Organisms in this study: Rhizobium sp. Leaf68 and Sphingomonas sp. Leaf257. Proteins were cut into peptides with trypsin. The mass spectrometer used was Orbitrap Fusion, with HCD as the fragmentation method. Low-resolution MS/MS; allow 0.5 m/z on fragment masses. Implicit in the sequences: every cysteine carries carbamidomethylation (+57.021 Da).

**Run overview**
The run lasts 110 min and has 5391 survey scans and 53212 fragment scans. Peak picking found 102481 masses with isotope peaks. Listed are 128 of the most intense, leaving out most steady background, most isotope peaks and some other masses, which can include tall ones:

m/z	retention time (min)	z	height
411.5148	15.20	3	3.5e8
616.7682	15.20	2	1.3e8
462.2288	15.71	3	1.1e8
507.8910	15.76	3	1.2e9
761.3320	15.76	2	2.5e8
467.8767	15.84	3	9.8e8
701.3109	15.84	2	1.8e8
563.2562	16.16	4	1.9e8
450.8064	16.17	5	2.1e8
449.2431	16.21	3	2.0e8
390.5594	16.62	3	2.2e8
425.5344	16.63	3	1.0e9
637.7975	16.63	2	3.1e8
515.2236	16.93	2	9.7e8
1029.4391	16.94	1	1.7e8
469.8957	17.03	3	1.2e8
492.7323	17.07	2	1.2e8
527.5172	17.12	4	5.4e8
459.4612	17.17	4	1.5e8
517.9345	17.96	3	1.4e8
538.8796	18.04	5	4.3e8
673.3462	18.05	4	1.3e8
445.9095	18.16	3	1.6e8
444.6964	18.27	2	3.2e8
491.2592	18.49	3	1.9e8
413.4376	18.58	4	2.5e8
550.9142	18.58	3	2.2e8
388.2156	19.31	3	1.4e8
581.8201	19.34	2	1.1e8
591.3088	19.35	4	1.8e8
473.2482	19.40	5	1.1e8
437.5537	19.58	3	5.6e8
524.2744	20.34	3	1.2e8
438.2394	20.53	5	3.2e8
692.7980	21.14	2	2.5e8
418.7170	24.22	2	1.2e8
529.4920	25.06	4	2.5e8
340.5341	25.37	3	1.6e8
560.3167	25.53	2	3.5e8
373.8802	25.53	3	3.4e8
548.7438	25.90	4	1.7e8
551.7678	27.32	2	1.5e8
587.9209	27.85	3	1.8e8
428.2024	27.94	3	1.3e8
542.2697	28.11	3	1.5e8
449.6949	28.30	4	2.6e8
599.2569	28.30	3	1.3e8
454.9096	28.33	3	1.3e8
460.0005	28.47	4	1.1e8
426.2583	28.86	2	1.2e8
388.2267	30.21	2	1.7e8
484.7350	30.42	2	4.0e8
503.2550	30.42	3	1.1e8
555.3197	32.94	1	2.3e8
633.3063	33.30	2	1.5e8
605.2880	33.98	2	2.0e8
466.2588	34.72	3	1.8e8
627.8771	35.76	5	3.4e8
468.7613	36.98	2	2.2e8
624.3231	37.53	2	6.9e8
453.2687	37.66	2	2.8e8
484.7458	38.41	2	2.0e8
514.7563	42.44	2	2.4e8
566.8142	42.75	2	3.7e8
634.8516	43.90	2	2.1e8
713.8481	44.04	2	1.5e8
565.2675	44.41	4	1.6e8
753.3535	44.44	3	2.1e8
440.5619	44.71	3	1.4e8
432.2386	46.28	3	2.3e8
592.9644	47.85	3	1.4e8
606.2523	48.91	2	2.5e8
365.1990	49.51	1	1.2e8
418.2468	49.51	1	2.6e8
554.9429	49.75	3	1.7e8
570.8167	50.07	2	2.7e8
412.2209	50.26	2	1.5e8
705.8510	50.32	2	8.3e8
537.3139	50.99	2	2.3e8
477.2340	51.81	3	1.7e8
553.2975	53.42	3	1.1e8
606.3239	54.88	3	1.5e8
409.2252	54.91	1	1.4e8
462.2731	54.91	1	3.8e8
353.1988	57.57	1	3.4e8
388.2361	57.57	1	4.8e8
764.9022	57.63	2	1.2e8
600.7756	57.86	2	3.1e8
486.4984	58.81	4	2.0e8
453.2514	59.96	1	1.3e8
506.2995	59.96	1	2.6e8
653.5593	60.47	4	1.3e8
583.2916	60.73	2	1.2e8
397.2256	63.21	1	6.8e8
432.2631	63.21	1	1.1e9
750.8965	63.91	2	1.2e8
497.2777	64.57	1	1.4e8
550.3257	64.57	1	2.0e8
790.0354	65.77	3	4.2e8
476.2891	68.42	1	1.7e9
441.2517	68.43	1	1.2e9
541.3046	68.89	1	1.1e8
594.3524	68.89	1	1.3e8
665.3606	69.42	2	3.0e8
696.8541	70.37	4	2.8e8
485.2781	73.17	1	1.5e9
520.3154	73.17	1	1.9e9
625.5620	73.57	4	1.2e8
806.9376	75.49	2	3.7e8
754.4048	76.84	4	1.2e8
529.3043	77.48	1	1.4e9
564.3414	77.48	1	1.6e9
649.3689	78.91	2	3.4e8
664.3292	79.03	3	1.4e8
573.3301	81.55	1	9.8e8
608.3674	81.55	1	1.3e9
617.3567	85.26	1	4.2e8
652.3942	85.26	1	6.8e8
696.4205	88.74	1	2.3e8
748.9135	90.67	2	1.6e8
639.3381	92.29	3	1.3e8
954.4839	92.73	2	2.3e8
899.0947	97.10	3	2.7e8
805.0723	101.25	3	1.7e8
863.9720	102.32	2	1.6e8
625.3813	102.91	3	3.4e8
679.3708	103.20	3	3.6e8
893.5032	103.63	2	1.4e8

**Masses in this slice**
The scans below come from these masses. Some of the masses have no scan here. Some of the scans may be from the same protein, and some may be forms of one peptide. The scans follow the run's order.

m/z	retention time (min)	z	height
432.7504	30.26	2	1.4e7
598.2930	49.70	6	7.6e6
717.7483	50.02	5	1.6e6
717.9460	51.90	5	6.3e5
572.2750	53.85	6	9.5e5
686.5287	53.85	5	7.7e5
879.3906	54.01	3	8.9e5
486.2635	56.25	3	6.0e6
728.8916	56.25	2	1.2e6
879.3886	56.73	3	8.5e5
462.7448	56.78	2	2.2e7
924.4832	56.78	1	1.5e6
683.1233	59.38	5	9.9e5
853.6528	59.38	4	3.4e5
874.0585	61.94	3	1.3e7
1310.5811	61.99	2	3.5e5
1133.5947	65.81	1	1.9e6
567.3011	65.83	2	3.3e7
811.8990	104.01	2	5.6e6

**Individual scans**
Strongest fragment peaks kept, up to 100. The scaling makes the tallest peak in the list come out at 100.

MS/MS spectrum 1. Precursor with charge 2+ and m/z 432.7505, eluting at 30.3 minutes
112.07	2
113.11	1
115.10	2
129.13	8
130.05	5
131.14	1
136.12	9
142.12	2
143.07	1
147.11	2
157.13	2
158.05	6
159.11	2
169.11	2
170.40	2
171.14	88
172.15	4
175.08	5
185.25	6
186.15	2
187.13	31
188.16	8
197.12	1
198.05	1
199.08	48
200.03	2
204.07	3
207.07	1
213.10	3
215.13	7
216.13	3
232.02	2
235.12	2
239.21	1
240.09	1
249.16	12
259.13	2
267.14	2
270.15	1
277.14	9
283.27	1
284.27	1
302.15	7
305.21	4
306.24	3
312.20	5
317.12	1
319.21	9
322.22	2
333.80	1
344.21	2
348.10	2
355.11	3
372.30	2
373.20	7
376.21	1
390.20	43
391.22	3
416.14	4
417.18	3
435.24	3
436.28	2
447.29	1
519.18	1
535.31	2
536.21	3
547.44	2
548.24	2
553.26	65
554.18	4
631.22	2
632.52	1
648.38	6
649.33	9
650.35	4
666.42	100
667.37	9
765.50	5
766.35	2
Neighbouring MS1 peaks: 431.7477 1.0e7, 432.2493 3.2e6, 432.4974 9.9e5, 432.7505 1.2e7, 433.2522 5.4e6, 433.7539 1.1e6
Putative IDs:
1) VVLYASGR - almost certain, 99%
From: FdhF/YdeP family oxidoreductase (N4G62_17885, A0ABU5LVE4, Sphingomonas sanguinis)
Labelled peaks: [(175.08, "y1"), (319.21, "y3"), (390.20, "y4"), (553.26, "y5"), (277.14, "y5^2"), (666.42, "y6"), (765.50, "y7"), (199.08, "b2"), (312.20, "b3"), (157.13, "y1-18"), (158.05, "y1-17"), (215.13, "y2-17"), (302.15, "y3-17"), (373.20, "y4-17"), (535.31, "y5-18"), (536.21, "y5-17"), (648.38, "y6-18"), (649.33, "y6-17"), (171.14, "a2"), (136.12, "Y immonium"), (391.22, "y4+i"), (554.18, "y5+i"), (650.35, "y6-17+i"), (667.37, "y6+i"), (766.35, "y7+i")]

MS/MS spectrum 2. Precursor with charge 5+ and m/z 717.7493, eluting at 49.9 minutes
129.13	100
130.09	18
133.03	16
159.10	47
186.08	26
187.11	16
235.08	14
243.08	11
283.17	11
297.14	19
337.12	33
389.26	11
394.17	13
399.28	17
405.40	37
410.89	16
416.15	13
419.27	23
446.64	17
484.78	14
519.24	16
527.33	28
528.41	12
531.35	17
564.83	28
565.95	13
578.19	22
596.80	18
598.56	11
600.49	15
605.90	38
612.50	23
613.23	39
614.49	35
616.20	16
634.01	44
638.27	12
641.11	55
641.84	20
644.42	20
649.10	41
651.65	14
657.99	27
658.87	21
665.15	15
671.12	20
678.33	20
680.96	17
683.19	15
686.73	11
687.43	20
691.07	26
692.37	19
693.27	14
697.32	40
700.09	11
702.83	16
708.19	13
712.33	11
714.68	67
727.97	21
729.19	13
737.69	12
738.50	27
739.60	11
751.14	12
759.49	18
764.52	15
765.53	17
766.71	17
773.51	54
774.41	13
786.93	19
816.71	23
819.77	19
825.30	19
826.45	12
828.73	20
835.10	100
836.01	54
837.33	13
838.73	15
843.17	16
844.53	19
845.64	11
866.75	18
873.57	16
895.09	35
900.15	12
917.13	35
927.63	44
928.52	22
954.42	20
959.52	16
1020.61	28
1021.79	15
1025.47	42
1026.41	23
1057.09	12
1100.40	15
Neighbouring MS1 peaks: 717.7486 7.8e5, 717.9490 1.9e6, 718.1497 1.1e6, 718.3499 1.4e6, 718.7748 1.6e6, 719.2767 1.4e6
Putative IDs:
1) RQNKPGGVMCVSCAWGKPAKPHIAEFCENGAK - almost certain, 99%
From: FdhF/YdeP family oxidoreductase (N4G62_17885, A0ABU5LVE4, Sphingomonas sanguinis)
Labelled peaks: [(389.26, "y4"), (678.33, "y6"), (825.30, "y7"), (954.42, "y8"), (1025.47, "y9"), (835.10, "y15^2"), (927.63, "y17^2"), (917.13, "y24^3"), (399.28, "b3"), (527.33, "b4"), (419.27, "b8^2"), (564.83, "b10^2"), (614.49, "b11^2"), (657.99, "b12^2"), (773.51, "b14^2"), (895.09, "b16^2"), (129.13, "a1 or y1-18"), (159.10, "W immonium"), (528.41, "b4+i"), (826.45, "y7+i"), (1026.41, "y9+i")]

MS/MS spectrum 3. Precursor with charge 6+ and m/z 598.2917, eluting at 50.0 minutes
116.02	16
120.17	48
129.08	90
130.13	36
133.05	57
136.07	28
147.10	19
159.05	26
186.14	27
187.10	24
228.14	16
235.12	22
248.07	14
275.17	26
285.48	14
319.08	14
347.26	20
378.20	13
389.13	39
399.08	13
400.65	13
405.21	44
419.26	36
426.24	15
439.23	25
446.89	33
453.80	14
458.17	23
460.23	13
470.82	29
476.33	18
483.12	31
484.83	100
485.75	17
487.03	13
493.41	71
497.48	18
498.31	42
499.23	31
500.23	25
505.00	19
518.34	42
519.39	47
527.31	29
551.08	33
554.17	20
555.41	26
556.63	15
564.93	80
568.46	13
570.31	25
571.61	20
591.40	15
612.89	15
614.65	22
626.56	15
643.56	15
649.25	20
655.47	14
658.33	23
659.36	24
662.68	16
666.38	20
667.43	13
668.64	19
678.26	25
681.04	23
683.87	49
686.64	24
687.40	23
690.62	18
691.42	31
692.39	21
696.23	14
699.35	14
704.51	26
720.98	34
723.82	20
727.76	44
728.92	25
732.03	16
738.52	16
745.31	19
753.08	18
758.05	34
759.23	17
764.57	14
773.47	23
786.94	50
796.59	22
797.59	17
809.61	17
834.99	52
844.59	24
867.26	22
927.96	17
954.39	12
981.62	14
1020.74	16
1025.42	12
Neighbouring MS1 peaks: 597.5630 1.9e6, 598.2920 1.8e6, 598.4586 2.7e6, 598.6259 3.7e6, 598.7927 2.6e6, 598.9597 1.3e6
Same neutral mass as scan 2, at another charge and at about the same time. The peaks in common include that scan's b8^2, b10^2, b14^2, y4, y6, y8, y9 and y15^2.
Putative IDs:
1) RQNKPGGVMCVSCAWGKPAKPHIAEFCENGAK - almost certain, 99%
From: FdhF/YdeP family oxidoreductase (N4G62_17885, A0ABU5LVE4, Sphingomonas sanguinis)
Labelled peaks: [(147.10, "y1"), (275.17, "y3"), (389.13, "y4"), (518.34, "y5"), (678.26, "y6"), (954.39, "y8"), (1025.42, "y9"), (834.99, "y15^2"), (1020.74, "y18^2"), (758.05, "y20^3"), (399.08, "b3"), (527.31, "b4"), (419.26, "b8^2"), (484.83, "b9^2"), (564.93, "b10^2"), (773.47, "b14^2"), (129.08, "a1 or y1-18"), (120.17, "F immonium"), (159.05, "W immonium")]

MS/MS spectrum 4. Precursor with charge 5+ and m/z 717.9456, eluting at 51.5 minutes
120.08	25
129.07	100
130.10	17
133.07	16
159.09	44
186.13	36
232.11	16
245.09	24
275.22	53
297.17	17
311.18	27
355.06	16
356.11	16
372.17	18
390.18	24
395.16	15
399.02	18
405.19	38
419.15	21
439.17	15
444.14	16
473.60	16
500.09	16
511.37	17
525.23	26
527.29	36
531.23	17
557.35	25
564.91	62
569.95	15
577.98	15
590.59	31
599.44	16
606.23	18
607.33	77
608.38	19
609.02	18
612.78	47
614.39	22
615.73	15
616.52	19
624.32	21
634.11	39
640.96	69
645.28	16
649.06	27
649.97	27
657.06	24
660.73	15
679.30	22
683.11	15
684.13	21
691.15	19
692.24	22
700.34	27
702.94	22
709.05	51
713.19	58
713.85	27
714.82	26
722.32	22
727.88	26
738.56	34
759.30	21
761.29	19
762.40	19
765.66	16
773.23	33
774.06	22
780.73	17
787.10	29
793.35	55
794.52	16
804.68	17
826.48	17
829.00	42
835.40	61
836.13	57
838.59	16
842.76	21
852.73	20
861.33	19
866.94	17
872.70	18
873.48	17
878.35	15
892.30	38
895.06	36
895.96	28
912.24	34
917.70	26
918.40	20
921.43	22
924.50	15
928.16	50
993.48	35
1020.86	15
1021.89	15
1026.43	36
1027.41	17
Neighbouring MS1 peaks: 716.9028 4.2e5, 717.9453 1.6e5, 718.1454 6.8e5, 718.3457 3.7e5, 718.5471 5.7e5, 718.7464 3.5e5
Relative to scan 2, the neutral mass is about 0.98 Da heavier. The peaks in common include that scan's b4, b10^2, b11^2, b16^2 and y15^2.
Putative IDs:
1) RQNKPGGVMCVSCAWGKPAKPHIAEFCEN(+0.98)GAK - almost certain, 98%
From: FdhF/YdeP family oxidoreductase (N4G62_17885, A0ABU5LVE4, Sphingomonas sanguinis)
Labelled peaks: [(275.22, "y3"), (390.18, "y4"), (679.30, "y6"), (826.48, "y7"), (1026.43, "y9"), (835.40, "y15^2"), (928.16, "y17^2"), (527.29, "b4"), (624.32, "b5"), (564.91, "b10^2"), (614.39, "b11^2"), (895.06, "b16^2"), (372.17, "y4-18"), (129.07, "a1 or y1-18"), (738.56, "b7 or b20^3"), (120.08, "F immonium"), (159.09, "W immonium"), (1027.41, "y9+i")]

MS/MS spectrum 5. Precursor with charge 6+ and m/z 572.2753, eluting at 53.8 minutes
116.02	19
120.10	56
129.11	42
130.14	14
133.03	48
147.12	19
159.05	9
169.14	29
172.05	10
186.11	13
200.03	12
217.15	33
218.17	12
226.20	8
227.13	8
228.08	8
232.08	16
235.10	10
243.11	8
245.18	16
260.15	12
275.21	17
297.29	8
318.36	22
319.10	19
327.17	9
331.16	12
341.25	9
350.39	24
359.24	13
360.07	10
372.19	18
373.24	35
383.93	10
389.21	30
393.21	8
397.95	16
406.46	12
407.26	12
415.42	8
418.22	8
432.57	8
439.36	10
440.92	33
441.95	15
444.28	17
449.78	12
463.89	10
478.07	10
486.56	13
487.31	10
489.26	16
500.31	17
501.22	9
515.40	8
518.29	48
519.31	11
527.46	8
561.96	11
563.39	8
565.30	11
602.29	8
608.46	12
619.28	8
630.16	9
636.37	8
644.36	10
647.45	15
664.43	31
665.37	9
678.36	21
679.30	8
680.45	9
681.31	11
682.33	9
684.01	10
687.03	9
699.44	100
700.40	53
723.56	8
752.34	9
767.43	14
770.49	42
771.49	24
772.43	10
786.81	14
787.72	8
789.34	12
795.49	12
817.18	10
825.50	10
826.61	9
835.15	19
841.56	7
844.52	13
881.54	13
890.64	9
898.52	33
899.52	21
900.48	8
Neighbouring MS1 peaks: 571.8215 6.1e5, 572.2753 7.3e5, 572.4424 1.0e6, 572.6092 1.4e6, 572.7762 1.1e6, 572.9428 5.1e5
Against scan 3, this peptide measures about 156.10 Da lighter. Shared peaks include scan 3's y1, y3, y4, y5, y6 and y15^2. Shifted by that mass: that scan's b3 to 243.11 (b2 here).
Putative IDs:
1) QNKPGGVMCVSCAWGKPAKPHIAEFCENGAK - almost certain, 99%
From: FdhF/YdeP family oxidoreductase (N4G62_17885, A0ABU5LVE4, Sphingomonas sanguinis)
Labelled peaks: [(147.12, "y1"), (275.21, "y3"), (389.21, "y4"), (518.29, "y5"), (678.36, "y6"), (825.50, "y7"), (835.15, "y15^2"), (243.11, "b2"), (681.31, "b7"), (129.11, "y1-18"), (664.43, "b7-17"), (120.10, "F immonium"), (159.05, "W immonium"), (519.31, "y5+i"), (665.37, "b7-17+i"), (679.30, "y6+i")]

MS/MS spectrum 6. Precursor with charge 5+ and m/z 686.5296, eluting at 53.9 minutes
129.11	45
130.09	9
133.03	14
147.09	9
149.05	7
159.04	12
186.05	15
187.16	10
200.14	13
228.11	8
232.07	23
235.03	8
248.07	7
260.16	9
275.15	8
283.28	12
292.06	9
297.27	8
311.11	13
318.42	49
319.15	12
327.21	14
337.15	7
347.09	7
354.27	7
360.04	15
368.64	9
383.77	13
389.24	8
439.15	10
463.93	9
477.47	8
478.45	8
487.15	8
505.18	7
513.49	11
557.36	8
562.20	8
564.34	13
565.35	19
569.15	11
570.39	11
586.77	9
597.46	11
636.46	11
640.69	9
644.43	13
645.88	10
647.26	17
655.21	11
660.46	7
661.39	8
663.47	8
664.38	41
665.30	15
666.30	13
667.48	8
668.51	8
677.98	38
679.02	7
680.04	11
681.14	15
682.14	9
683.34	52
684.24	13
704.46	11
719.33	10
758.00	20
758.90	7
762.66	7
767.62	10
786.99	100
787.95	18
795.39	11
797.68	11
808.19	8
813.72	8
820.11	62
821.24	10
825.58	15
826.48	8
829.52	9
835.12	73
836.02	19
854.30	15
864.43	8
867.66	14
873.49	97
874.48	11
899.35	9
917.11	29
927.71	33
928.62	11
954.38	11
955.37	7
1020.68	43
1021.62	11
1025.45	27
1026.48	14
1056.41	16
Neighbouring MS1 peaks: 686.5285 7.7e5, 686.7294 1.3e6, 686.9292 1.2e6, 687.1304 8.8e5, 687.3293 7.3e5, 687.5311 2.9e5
The same neutral mass as scan 5, at another charge and at about the same time. The peaks in common include scan 5's b7, y1, y3, y4, y6 and y15^2.
Putative IDs:
1) QNKPGGVMCVSCAWGKPAKPHIAEFCENGAK - almost certain, 99%
From: FdhF/YdeP family oxidoreductase (N4G62_17885, A0ABU5LVE4, Sphingomonas sanguinis)
Labelled peaks: [(147.09, "y1"), (275.15, "y3"), (389.24, "y4"), (677.98, "y6"), (1025.45, "y9"), (835.12, "y15^2"), (927.71, "y17^2"), (1020.68, "y18^2"), (786.99, "y21^3"), (873.49, "y23^3"), (681.14, "b7"), (129.11, "y1-18"), (954.38, "y8 or b9-18"), (159.04, "W immonium"), (679.02, "y6+i"), (682.14, "b7+i"), (1026.48, "y9+i")]

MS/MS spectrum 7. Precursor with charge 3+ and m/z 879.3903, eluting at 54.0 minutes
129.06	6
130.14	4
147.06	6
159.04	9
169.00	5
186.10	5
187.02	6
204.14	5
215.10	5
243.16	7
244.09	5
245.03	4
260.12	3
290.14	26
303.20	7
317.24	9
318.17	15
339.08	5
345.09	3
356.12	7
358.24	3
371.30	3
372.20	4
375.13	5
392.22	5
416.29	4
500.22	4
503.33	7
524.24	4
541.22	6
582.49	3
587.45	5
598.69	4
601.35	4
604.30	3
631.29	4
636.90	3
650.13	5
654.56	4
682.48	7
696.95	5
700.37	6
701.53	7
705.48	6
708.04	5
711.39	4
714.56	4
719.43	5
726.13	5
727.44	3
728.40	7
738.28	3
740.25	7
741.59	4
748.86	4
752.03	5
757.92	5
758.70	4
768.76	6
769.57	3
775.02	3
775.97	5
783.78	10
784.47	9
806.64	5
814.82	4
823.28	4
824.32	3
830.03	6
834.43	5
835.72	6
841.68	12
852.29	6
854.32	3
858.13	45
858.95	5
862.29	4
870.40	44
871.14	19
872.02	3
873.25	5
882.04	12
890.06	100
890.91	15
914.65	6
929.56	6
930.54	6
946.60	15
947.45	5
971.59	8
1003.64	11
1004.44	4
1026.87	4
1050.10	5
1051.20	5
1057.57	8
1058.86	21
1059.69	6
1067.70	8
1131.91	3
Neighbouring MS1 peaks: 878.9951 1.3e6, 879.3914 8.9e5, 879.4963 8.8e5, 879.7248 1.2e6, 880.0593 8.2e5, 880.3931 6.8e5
Putative IDs:
1) MWGQQNLPDSSNM(+15.99)CHETTSVGLK - almost certain, 99%
From: FdhF/YdeP family oxidoreductase (N4G62_17885, A0ABU5LVE4, Sphingomonas sanguinis)
Labelled peaks: [(147.06, "y1"), (317.24, "y3"), (416.29, "y4"), (604.30, "y6"), (705.48, "y7"), (834.43, "y8"), (971.59, "y9"), (783.78, "y14^2"), (841.68, "y15^2"), (890.06, "y16^2"), (946.60, "y17^2"), (1003.64, "y18^2"), (318.17, "b2"), (375.13, "b3"), (290.14, "a2"), (159.04, "W immonium")]

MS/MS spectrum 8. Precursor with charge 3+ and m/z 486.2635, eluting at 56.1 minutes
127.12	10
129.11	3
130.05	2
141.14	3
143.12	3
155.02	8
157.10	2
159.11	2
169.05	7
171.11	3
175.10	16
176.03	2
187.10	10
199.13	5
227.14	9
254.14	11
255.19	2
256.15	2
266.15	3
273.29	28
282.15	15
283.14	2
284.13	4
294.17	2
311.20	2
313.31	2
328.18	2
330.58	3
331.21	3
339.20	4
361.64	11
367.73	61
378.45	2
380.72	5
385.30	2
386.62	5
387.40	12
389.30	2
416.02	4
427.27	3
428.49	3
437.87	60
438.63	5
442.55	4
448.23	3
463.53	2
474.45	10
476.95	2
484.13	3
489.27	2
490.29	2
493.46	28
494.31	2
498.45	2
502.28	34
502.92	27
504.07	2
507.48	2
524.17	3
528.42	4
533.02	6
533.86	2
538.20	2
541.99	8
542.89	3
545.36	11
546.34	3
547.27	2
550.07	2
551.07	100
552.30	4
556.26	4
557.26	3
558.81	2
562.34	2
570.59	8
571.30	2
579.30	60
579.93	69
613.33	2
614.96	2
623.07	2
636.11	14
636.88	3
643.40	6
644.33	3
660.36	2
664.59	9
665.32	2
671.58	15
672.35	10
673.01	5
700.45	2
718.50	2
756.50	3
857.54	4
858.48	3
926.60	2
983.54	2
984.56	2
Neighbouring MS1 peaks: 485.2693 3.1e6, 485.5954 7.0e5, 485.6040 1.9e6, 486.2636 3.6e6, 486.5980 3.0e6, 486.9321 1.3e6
Putative IDs:
1) EGLGPETLDTLRR - almost certain, 99%
From: FdhF/YdeP family oxidoreductase (N4G62_17885, A0ABU5LVE4, Sphingomonas sanguinis)
Labelled peaks: [(175.10, "y1"), (331.21, "y2"), (545.36, "y4"), (273.29, "y4^2"), (660.36, "y5"), (387.40, "y6^2"), (437.87, "y7^2"), (502.28, "y8^2"), (551.07, "y9^2"), (367.73, "y9^3"), (579.30, "y10^2"), (636.11, "y11^2"), (664.59, "y12^2"), (187.10, "b2"), (493.46, "y8-18^2"), (169.05, "b2-18"), (282.15, "b3-18"), (339.20, "b4-18"), (159.11, "a2"), (546.34, "y4+i")]

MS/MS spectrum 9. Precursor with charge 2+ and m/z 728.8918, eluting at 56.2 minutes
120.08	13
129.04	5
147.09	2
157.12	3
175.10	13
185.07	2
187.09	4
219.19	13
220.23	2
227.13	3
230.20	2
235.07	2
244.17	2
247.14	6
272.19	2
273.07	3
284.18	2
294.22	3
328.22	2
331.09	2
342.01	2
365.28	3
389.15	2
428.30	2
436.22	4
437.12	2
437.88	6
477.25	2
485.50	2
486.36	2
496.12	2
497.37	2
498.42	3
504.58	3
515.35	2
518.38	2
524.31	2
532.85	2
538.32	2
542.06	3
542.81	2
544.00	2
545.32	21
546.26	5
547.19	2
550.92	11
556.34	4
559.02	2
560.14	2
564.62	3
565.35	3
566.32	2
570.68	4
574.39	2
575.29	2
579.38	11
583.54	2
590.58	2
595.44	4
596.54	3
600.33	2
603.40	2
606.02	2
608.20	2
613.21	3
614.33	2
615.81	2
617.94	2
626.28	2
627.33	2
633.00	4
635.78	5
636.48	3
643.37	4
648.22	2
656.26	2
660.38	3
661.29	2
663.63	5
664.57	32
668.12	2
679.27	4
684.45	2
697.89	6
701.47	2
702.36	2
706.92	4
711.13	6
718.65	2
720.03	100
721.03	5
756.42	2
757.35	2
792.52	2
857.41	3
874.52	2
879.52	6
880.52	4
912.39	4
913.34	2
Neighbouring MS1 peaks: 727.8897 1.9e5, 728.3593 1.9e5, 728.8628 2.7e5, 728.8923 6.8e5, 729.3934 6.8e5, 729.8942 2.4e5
Same neutral mass as scan 8, in a different charge state and at about the same time. Recurring here: scan 8's b2, y1, y2, y4, y5, y9^2, y10^2 and y12^2.
Putative IDs:
1) EGLGPETLDTLRR - almost certain, 99%
From: FdhF/YdeP family oxidoreductase (N4G62_17885, A0ABU5LVE4, Sphingomonas sanguinis)
Labelled peaks: [(175.10, "y1"), (331.09, "y2"), (545.32, "y4"), (660.38, "y5"), (874.52, "y7"), (550.92, "y9^2"), (579.38, "y10^2"), (664.57, "y12^2"), (187.09, "b2"), (912.39, "b9"), (643.37, "y5-17"), (436.22, "b5-18"), (272.19, "a3"), (720.03, "p-18^2"), (546.26, "y4+i"), (913.34, "b9+i")]

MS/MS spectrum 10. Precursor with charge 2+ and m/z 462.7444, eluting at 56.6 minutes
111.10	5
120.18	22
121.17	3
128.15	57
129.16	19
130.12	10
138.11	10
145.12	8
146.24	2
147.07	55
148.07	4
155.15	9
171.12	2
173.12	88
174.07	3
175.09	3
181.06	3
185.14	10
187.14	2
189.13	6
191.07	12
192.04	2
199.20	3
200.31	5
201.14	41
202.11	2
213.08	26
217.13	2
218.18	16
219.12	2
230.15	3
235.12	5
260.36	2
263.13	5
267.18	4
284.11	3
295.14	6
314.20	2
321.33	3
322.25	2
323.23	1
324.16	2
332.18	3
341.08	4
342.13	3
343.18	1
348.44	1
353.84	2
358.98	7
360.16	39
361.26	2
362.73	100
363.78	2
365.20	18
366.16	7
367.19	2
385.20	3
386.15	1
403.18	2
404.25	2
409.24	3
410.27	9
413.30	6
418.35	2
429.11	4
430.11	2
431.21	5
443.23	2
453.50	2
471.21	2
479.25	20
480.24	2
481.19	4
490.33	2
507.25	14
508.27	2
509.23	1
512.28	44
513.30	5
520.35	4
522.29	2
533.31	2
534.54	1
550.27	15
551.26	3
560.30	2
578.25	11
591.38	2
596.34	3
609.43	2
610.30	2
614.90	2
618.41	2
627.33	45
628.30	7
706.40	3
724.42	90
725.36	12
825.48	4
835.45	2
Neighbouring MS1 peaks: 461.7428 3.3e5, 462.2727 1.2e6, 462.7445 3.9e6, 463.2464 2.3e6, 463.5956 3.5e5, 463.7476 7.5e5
Putative IDs:
1) VTPDFFAK - almost certain, 99%
From: FdhF/YdeP family oxidoreductase (N4G62_17885, A0ABU5LVE4, Sphingomonas sanguinis)
Labelled peaks: [(147.07, "y1"), (218.18, "y2"), (365.20, "y3"), (512.28, "y4"), (627.33, "y5"), (314.20, "y5^2"), (724.42, "y6"), (362.73, "y6^2"), (825.48, "y7"), (201.14, "b2"), (706.40, "y6-18"), (173.12, "a2"), (385.20, "a4"), (120.18, "F immonium"), (513.30, "y4+i"), (628.30, "y5+i"), (725.36, "y6+i")]

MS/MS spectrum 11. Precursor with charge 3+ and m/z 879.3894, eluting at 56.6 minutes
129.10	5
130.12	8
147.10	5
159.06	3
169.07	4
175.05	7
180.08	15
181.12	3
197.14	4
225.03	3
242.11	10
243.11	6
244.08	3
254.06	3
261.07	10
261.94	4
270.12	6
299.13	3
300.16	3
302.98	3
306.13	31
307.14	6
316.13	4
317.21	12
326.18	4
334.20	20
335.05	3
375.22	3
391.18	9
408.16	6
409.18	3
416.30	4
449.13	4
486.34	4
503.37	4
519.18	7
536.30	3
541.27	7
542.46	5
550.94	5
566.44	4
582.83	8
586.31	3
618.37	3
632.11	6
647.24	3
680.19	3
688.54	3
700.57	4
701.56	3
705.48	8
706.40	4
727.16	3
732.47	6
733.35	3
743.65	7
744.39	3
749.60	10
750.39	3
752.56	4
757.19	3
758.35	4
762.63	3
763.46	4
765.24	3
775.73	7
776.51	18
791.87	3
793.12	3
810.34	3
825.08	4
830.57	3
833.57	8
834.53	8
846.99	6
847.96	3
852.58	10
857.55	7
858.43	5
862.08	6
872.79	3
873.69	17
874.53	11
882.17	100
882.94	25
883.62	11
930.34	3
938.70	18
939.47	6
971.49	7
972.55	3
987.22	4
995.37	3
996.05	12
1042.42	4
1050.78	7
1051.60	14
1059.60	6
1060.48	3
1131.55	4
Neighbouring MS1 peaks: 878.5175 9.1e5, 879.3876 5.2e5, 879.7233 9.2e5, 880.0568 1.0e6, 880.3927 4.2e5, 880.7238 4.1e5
The same precursor as scan 7, but 3 min later. A modification may sit on another residue here, which would move the fragments between the two sites. The peaks in common include scan 7's y1, y3, y4 and y7.
Putative IDs:
1) M(+15.99)WGQQNLPDSSNMCHETTSVGLK - almost certain, 98%
From: FdhF/YdeP family oxidoreductase (N4G62_17885, A0ABU5LVE4, Sphingomonas sanguinis)
Labelled peaks: [(147.10, "y1"), (317.21, "y3"), (416.30, "y4"), (503.37, "y5"), (705.48, "y7"), (1131.55, "y10"), (732.47, "y13^2"), (882.17, "y16^2"), (938.70, "y17^2"), (749.60, "y20^3"), (334.20, "b2"), (391.18, "b3"), (519.18, "b4"), (647.24, "b5"), (130.12, "y1-17"), (316.13, "b2-18"), (306.13, "a2"), (833.57, "y15^2 or b14^2"), (706.40, "y7+i")]

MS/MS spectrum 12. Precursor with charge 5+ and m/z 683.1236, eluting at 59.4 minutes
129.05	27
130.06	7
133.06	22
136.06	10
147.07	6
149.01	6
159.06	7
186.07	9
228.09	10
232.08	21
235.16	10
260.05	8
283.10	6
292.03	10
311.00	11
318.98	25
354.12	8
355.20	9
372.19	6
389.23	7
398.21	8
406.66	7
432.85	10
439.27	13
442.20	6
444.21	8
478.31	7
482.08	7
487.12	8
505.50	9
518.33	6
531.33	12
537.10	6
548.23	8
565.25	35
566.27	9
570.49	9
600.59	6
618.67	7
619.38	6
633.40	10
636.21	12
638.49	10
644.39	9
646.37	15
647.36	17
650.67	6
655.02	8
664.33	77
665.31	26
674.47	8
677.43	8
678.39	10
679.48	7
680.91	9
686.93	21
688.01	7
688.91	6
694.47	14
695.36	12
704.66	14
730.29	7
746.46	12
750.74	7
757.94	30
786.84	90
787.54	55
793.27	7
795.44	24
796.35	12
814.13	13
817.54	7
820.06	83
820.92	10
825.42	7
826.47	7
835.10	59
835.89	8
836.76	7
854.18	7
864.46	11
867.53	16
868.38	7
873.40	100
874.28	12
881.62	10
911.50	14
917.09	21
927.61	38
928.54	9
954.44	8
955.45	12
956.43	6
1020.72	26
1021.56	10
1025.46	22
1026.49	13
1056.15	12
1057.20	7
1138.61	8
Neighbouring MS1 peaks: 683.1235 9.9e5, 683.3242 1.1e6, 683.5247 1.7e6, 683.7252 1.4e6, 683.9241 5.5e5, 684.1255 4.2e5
Compared with scan 5, this peptide measures about 17.03 Da lighter. The peaks in common include that scan's y1, y4, y5, y6, y7 and y15^2. Moved by the same mass: scan 5's b7 to 664.33.
Putative IDs:
1) (-17.03)-QNKPGGVMCVSCAWGKPAKPHIAEFCENGAK - almost certain, 99%
From: FdhF/YdeP family oxidoreductase (N4G62_17885, A0ABU5LVE4, Sphingomonas sanguinis)
Labelled peaks: [(147.07, "y1"), (389.23, "y4"), (518.33, "y5"), (678.39, "y6"), (825.42, "y7"), (954.44, "y8"), (1025.46, "y9"), (1138.61, "y10"), (835.10, "y15^2"), (927.61, "y17^2"), (1056.15, "y19^2"), (704.66, "y19^3"), (757.94, "y20^3"), (873.40, "y23^3"), (917.09, "y24^3"), (354.12, "b3"), (565.25, "b6"), (283.10, "b6^2"), (664.33, "b7"), (795.44, "b8"), (398.21, "b8^2"), (955.45, "b9"), (372.19, "y4-17"), (548.23, "b6-17"), (646.37, "b7-18"), (647.36, "b7-17"), (680.91, "y18^3 or b19^3"), (686.93, "b13^2 or y12^2"), (786.84, "y21^3 or y14^2"), (820.06, "y22^3 or b23^3"), (1020.72, "y18^2 or b19^2"), (159.06, "W immonium"), (566.27, "b6+i"), (665.31, "b7+i"), (796.35, "b8+i"), (1026.49, "y9+i")]

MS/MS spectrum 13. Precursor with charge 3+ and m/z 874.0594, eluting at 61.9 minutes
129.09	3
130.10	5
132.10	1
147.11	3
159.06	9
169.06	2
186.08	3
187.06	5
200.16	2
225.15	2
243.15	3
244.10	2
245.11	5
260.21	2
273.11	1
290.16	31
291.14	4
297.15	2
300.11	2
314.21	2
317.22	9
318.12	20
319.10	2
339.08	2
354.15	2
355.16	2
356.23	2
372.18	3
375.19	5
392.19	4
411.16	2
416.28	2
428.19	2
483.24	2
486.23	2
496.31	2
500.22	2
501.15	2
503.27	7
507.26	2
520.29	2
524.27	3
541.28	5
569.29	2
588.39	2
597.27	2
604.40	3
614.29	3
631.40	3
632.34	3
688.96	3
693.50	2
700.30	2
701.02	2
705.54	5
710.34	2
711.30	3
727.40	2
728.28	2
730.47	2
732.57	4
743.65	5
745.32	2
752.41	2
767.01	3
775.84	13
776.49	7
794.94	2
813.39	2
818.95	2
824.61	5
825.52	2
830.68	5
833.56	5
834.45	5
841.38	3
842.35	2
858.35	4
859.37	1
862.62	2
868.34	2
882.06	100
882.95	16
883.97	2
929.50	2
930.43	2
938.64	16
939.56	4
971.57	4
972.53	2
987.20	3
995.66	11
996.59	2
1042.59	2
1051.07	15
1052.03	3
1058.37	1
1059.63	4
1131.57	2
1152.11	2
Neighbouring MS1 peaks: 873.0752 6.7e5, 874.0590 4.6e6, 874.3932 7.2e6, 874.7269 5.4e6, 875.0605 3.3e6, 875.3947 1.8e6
Against scan 11, this peptide measures about 15.99 Da lighter. Shared peaks include that scan's y1, y3, y7, y13^2, y16^2 and y17^2. Shifted by that mass: that scan's b2 to 318.12, b3 to 375.19, b5 to 631.40.
Putative IDs:
1) MWGQQNLPDSSNMCHETTSVGLK - almost certain, 99%
From: FdhF/YdeP family oxidoreductase (N4G62_17885, A0ABU5LVE4, Sphingomonas sanguinis)
Labelled peaks: [(147.11, "y1"), (317.22, "y3"), (604.40, "y6"), (705.54, "y7"), (971.57, "y9"), (688.96, "y12^2"), (732.57, "y13^2"), (775.84, "y14^2"), (833.56, "y15^2"), (882.06, "y16^2"), (938.64, "y17^2"), (995.66, "y18^2"), (318.12, "b2"), (375.19, "b3"), (631.40, "b5"), (858.35, "b7"), (129.09, "y1-18"), (130.10, "y1-17"), (728.28, "b6-17"), (841.38, "b7-17"), (290.16, "a2"), (159.06, "W immonium"), (842.35, "b7-17+i"), (859.37, "b7+i"), (972.53, "y9+i")]

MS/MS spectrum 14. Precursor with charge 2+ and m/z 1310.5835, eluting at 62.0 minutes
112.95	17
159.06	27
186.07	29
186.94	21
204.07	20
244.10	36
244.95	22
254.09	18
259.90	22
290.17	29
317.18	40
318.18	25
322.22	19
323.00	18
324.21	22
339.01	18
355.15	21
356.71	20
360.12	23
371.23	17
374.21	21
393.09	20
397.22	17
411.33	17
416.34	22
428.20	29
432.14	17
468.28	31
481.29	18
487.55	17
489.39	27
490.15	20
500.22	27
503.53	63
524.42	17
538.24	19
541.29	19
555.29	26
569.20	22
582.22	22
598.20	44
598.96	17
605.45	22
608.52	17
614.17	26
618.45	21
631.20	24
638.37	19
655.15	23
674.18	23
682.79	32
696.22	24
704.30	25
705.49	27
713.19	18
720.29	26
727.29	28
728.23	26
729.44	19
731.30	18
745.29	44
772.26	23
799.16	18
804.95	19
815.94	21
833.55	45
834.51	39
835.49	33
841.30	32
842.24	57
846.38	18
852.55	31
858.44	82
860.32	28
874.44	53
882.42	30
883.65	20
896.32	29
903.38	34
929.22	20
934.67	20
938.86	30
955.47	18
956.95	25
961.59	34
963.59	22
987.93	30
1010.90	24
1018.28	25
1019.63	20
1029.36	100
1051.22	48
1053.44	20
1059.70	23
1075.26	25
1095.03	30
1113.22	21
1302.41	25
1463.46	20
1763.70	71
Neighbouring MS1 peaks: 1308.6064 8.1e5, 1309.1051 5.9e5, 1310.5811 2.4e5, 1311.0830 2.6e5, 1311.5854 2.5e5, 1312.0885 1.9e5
Same neutral mass as scan 13, in a different charge state and at about the same time. Shared peaks include scan 13's b5, b7, y3, y7 and y15^2.
Putative IDs:
1) MWGQQNLPDSSNMCHETTSVGLK - almost certain, 99%
From: FdhF/YdeP family oxidoreductase (N4G62_17885, A0ABU5LVE4, Sphingomonas sanguinis)
Labelled peaks: [(317.18, "y3"), (416.34, "y4"), (503.53, "y5"), (705.49, "y7"), (1463.46, "y13"), (833.55, "y15^2"), (631.20, "b5"), (745.29, "b6"), (858.44, "b7"), (955.47, "b8"), (614.17, "b5-17"), (727.29, "b6-18"), (841.30, "b7-17"), (1053.44, "b9-17"), (290.17, "a2"), (1059.70, "y19^2 or b18^2"), (159.06, "W immonium")]

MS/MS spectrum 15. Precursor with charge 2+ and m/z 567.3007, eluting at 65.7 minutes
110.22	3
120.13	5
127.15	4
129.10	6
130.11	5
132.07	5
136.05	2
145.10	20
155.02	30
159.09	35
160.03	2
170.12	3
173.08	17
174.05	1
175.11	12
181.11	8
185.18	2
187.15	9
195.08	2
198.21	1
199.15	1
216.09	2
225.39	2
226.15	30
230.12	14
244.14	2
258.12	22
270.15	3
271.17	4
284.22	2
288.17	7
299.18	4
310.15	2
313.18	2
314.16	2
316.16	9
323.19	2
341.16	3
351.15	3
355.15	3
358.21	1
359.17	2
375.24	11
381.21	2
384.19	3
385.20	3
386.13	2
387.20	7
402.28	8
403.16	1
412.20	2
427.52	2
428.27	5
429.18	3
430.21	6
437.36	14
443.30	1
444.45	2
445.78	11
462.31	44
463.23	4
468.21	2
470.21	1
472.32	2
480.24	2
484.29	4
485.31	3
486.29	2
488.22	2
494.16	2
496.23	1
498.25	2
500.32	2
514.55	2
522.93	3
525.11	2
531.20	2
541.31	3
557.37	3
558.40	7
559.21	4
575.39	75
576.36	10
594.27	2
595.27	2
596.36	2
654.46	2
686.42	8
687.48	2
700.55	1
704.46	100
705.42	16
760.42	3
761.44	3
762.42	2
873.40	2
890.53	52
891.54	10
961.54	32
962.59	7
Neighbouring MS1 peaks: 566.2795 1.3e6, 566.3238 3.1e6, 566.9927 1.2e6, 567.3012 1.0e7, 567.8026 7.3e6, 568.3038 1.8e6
Putative IDs:
1) ATAWELSSLR - almost certain, 99%
From: FdhF/YdeP family oxidoreductase (N4G62_17885, A0ABU5LVE4, Sphingomonas sanguinis)
Labelled peaks: [(175.11, "y1"), (375.24, "y3"), (462.31, "y4"), (575.39, "y5"), (704.46, "y6"), (890.53, "y7"), (445.78, "y7^2"), (961.54, "y8"), (173.08, "b2"), (430.21, "b4"), (271.17, "y2-17"), (557.37, "y5-18"), (686.42, "y6-18"), (155.02, "b2-18"), (226.15, "b3-18"), (541.31, "b5-18"), (145.10, "a2"), (402.28, "a4"), (159.09, "W immonium"), (463.23, "y4+i"), (576.36, "y5+i"), (705.42, "y6+i"), (891.54, "y7+i"), (962.59, "y8+i")]

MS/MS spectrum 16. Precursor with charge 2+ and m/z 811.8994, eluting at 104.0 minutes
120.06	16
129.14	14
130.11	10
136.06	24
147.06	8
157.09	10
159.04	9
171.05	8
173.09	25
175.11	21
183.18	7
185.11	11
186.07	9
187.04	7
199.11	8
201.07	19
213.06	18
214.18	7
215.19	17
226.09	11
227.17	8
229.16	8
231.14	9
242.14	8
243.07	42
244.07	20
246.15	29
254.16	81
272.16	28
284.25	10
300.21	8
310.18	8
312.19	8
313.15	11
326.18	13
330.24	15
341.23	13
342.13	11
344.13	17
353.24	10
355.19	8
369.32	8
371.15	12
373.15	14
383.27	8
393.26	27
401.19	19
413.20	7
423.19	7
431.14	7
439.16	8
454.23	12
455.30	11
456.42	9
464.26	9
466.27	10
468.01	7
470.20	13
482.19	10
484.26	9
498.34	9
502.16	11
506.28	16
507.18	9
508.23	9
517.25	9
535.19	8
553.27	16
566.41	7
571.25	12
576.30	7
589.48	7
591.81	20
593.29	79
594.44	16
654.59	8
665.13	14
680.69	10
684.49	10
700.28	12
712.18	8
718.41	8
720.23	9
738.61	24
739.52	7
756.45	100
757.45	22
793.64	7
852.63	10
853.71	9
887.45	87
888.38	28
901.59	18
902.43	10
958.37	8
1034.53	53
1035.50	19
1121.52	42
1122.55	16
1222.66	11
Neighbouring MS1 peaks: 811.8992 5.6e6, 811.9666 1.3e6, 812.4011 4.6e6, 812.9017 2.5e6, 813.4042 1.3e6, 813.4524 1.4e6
Putative IDs:
1) ASLETSFMYSLFAR - almost certain, 99%
From: FdhF/YdeP family oxidoreductase (N4G62_17885, A0ABU5LVE4, Sphingomonas sanguinis)
Labelled peaks: [(175.11, "y1"), (246.15, "y2"), (393.26, "y3"), (506.28, "y4"), (593.29, "y5"), (756.45, "y6"), (887.45, "y7"), (1034.53, "y8"), (1121.52, "y9"), (1222.66, "y10"), (159.04, "b2"), (272.16, "b3"), (401.19, "b4"), (502.16, "b5"), (589.48, "b6"), (157.09, "y1-18"), (229.16, "y2-17"), (576.30, "y5-17"), (254.16, "b3-18"), (383.27, "b4-18"), (484.26, "b5-18"), (571.25, "b6-18"), (718.41, "b7-18"), (373.15, "a4"), (120.06, "F immonium"), (136.06, "Y immonium"), (594.44, "y5+i"), (757.45, "y6+i"), (888.38, "y7+i"), (1035.50, "y8+i"), (1122.55, "y9+i")]

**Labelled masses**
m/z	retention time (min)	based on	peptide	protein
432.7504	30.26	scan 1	VVLYASGR	FdhF/YdeP family oxidoreductase (A0ABU5LVE4)
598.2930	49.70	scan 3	RQNKPGGVMCVSCAWGKPAKPHIAEFCENGAK	FdhF/YdeP family oxidoreductase (A0ABU5LVE4)
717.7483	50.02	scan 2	RQNKPGGVMCVSCAWGKPAKPHIAEFCENGAK	FdhF/YdeP family oxidoreductase (A0ABU5LVE4)
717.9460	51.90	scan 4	RQNKPGGVMCVSCAWGKPAKPHIAEFCEN(+0.98)GAK	FdhF/YdeP family oxidoreductase (A0ABU5LVE4)
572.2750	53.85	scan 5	QNKPGGVMCVSCAWGKPAKPHIAEFCENGAK	FdhF/YdeP family oxidoreductase (A0ABU5LVE4)
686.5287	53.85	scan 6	QNKPGGVMCVSCAWGKPAKPHIAEFCENGAK	FdhF/YdeP family oxidoreductase (A0ABU5LVE4)
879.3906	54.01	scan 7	MWGQQNLPDSSNM(+15.99)CHETTSVGLK	FdhF/YdeP family oxidoreductase (A0ABU5LVE4)
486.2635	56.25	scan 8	EGLGPETLDTLRR	FdhF/YdeP family oxidoreductase (A0ABU5LVE4)
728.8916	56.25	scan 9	EGLGPETLDTLRR	FdhF/YdeP family oxidoreductase (A0ABU5LVE4)
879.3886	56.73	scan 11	M(+15.99)WGQQNLPDSSNMCHETTSVGLK	FdhF/YdeP family oxidoreductase (A0ABU5LVE4)
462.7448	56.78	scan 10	VTPDFFAK	FdhF/YdeP family oxidoreductase (A0ABU5LVE4)
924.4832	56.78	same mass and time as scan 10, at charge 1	VTPDFFAK	FdhF/YdeP family oxidoreductase (A0ABU5LVE4)
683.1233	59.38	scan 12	(-17.03)-QNKPGGVMCVSCAWGKPAKPHIAEFCENGAK	FdhF/YdeP family oxidoreductase (A0ABU5LVE4)
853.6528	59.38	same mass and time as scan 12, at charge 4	(-17.03)-QNKPGGVMCVSCAWGKPAKPHIAEFCENGAK	FdhF/YdeP family oxidoreductase (A0ABU5LVE4)
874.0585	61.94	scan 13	MWGQQNLPDSSNMCHETTSVGLK	FdhF/YdeP family oxidoreductase (A0ABU5LVE4)
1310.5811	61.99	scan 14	MWGQQNLPDSSNMCHETTSVGLK	FdhF/YdeP family oxidoreductase (A0ABU5LVE4)
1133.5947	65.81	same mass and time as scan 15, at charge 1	ATAWELSSLR	FdhF/YdeP family oxidoreductase (A0ABU5LVE4)
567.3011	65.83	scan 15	ATAWELSSLR	FdhF/YdeP family oxidoreductase (A0ABU5LVE4)
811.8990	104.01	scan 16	ASLETSFMYSLFAR	FdhF/YdeP family oxidoreductase (A0ABU5LVE4)

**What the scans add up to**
- Scans 1, 2, 3, 4, 5, 6, 7, 8, 9, 10, 11, 12, 13, 14, 15 and 16: 8 peptides of FdhF/YdeP family oxidoreductase (N4G62_17885, A0ABU5LVE4, Sphingomonas sanguinis). These scans cover residues 32-93 and 150-194 of its 762 residues.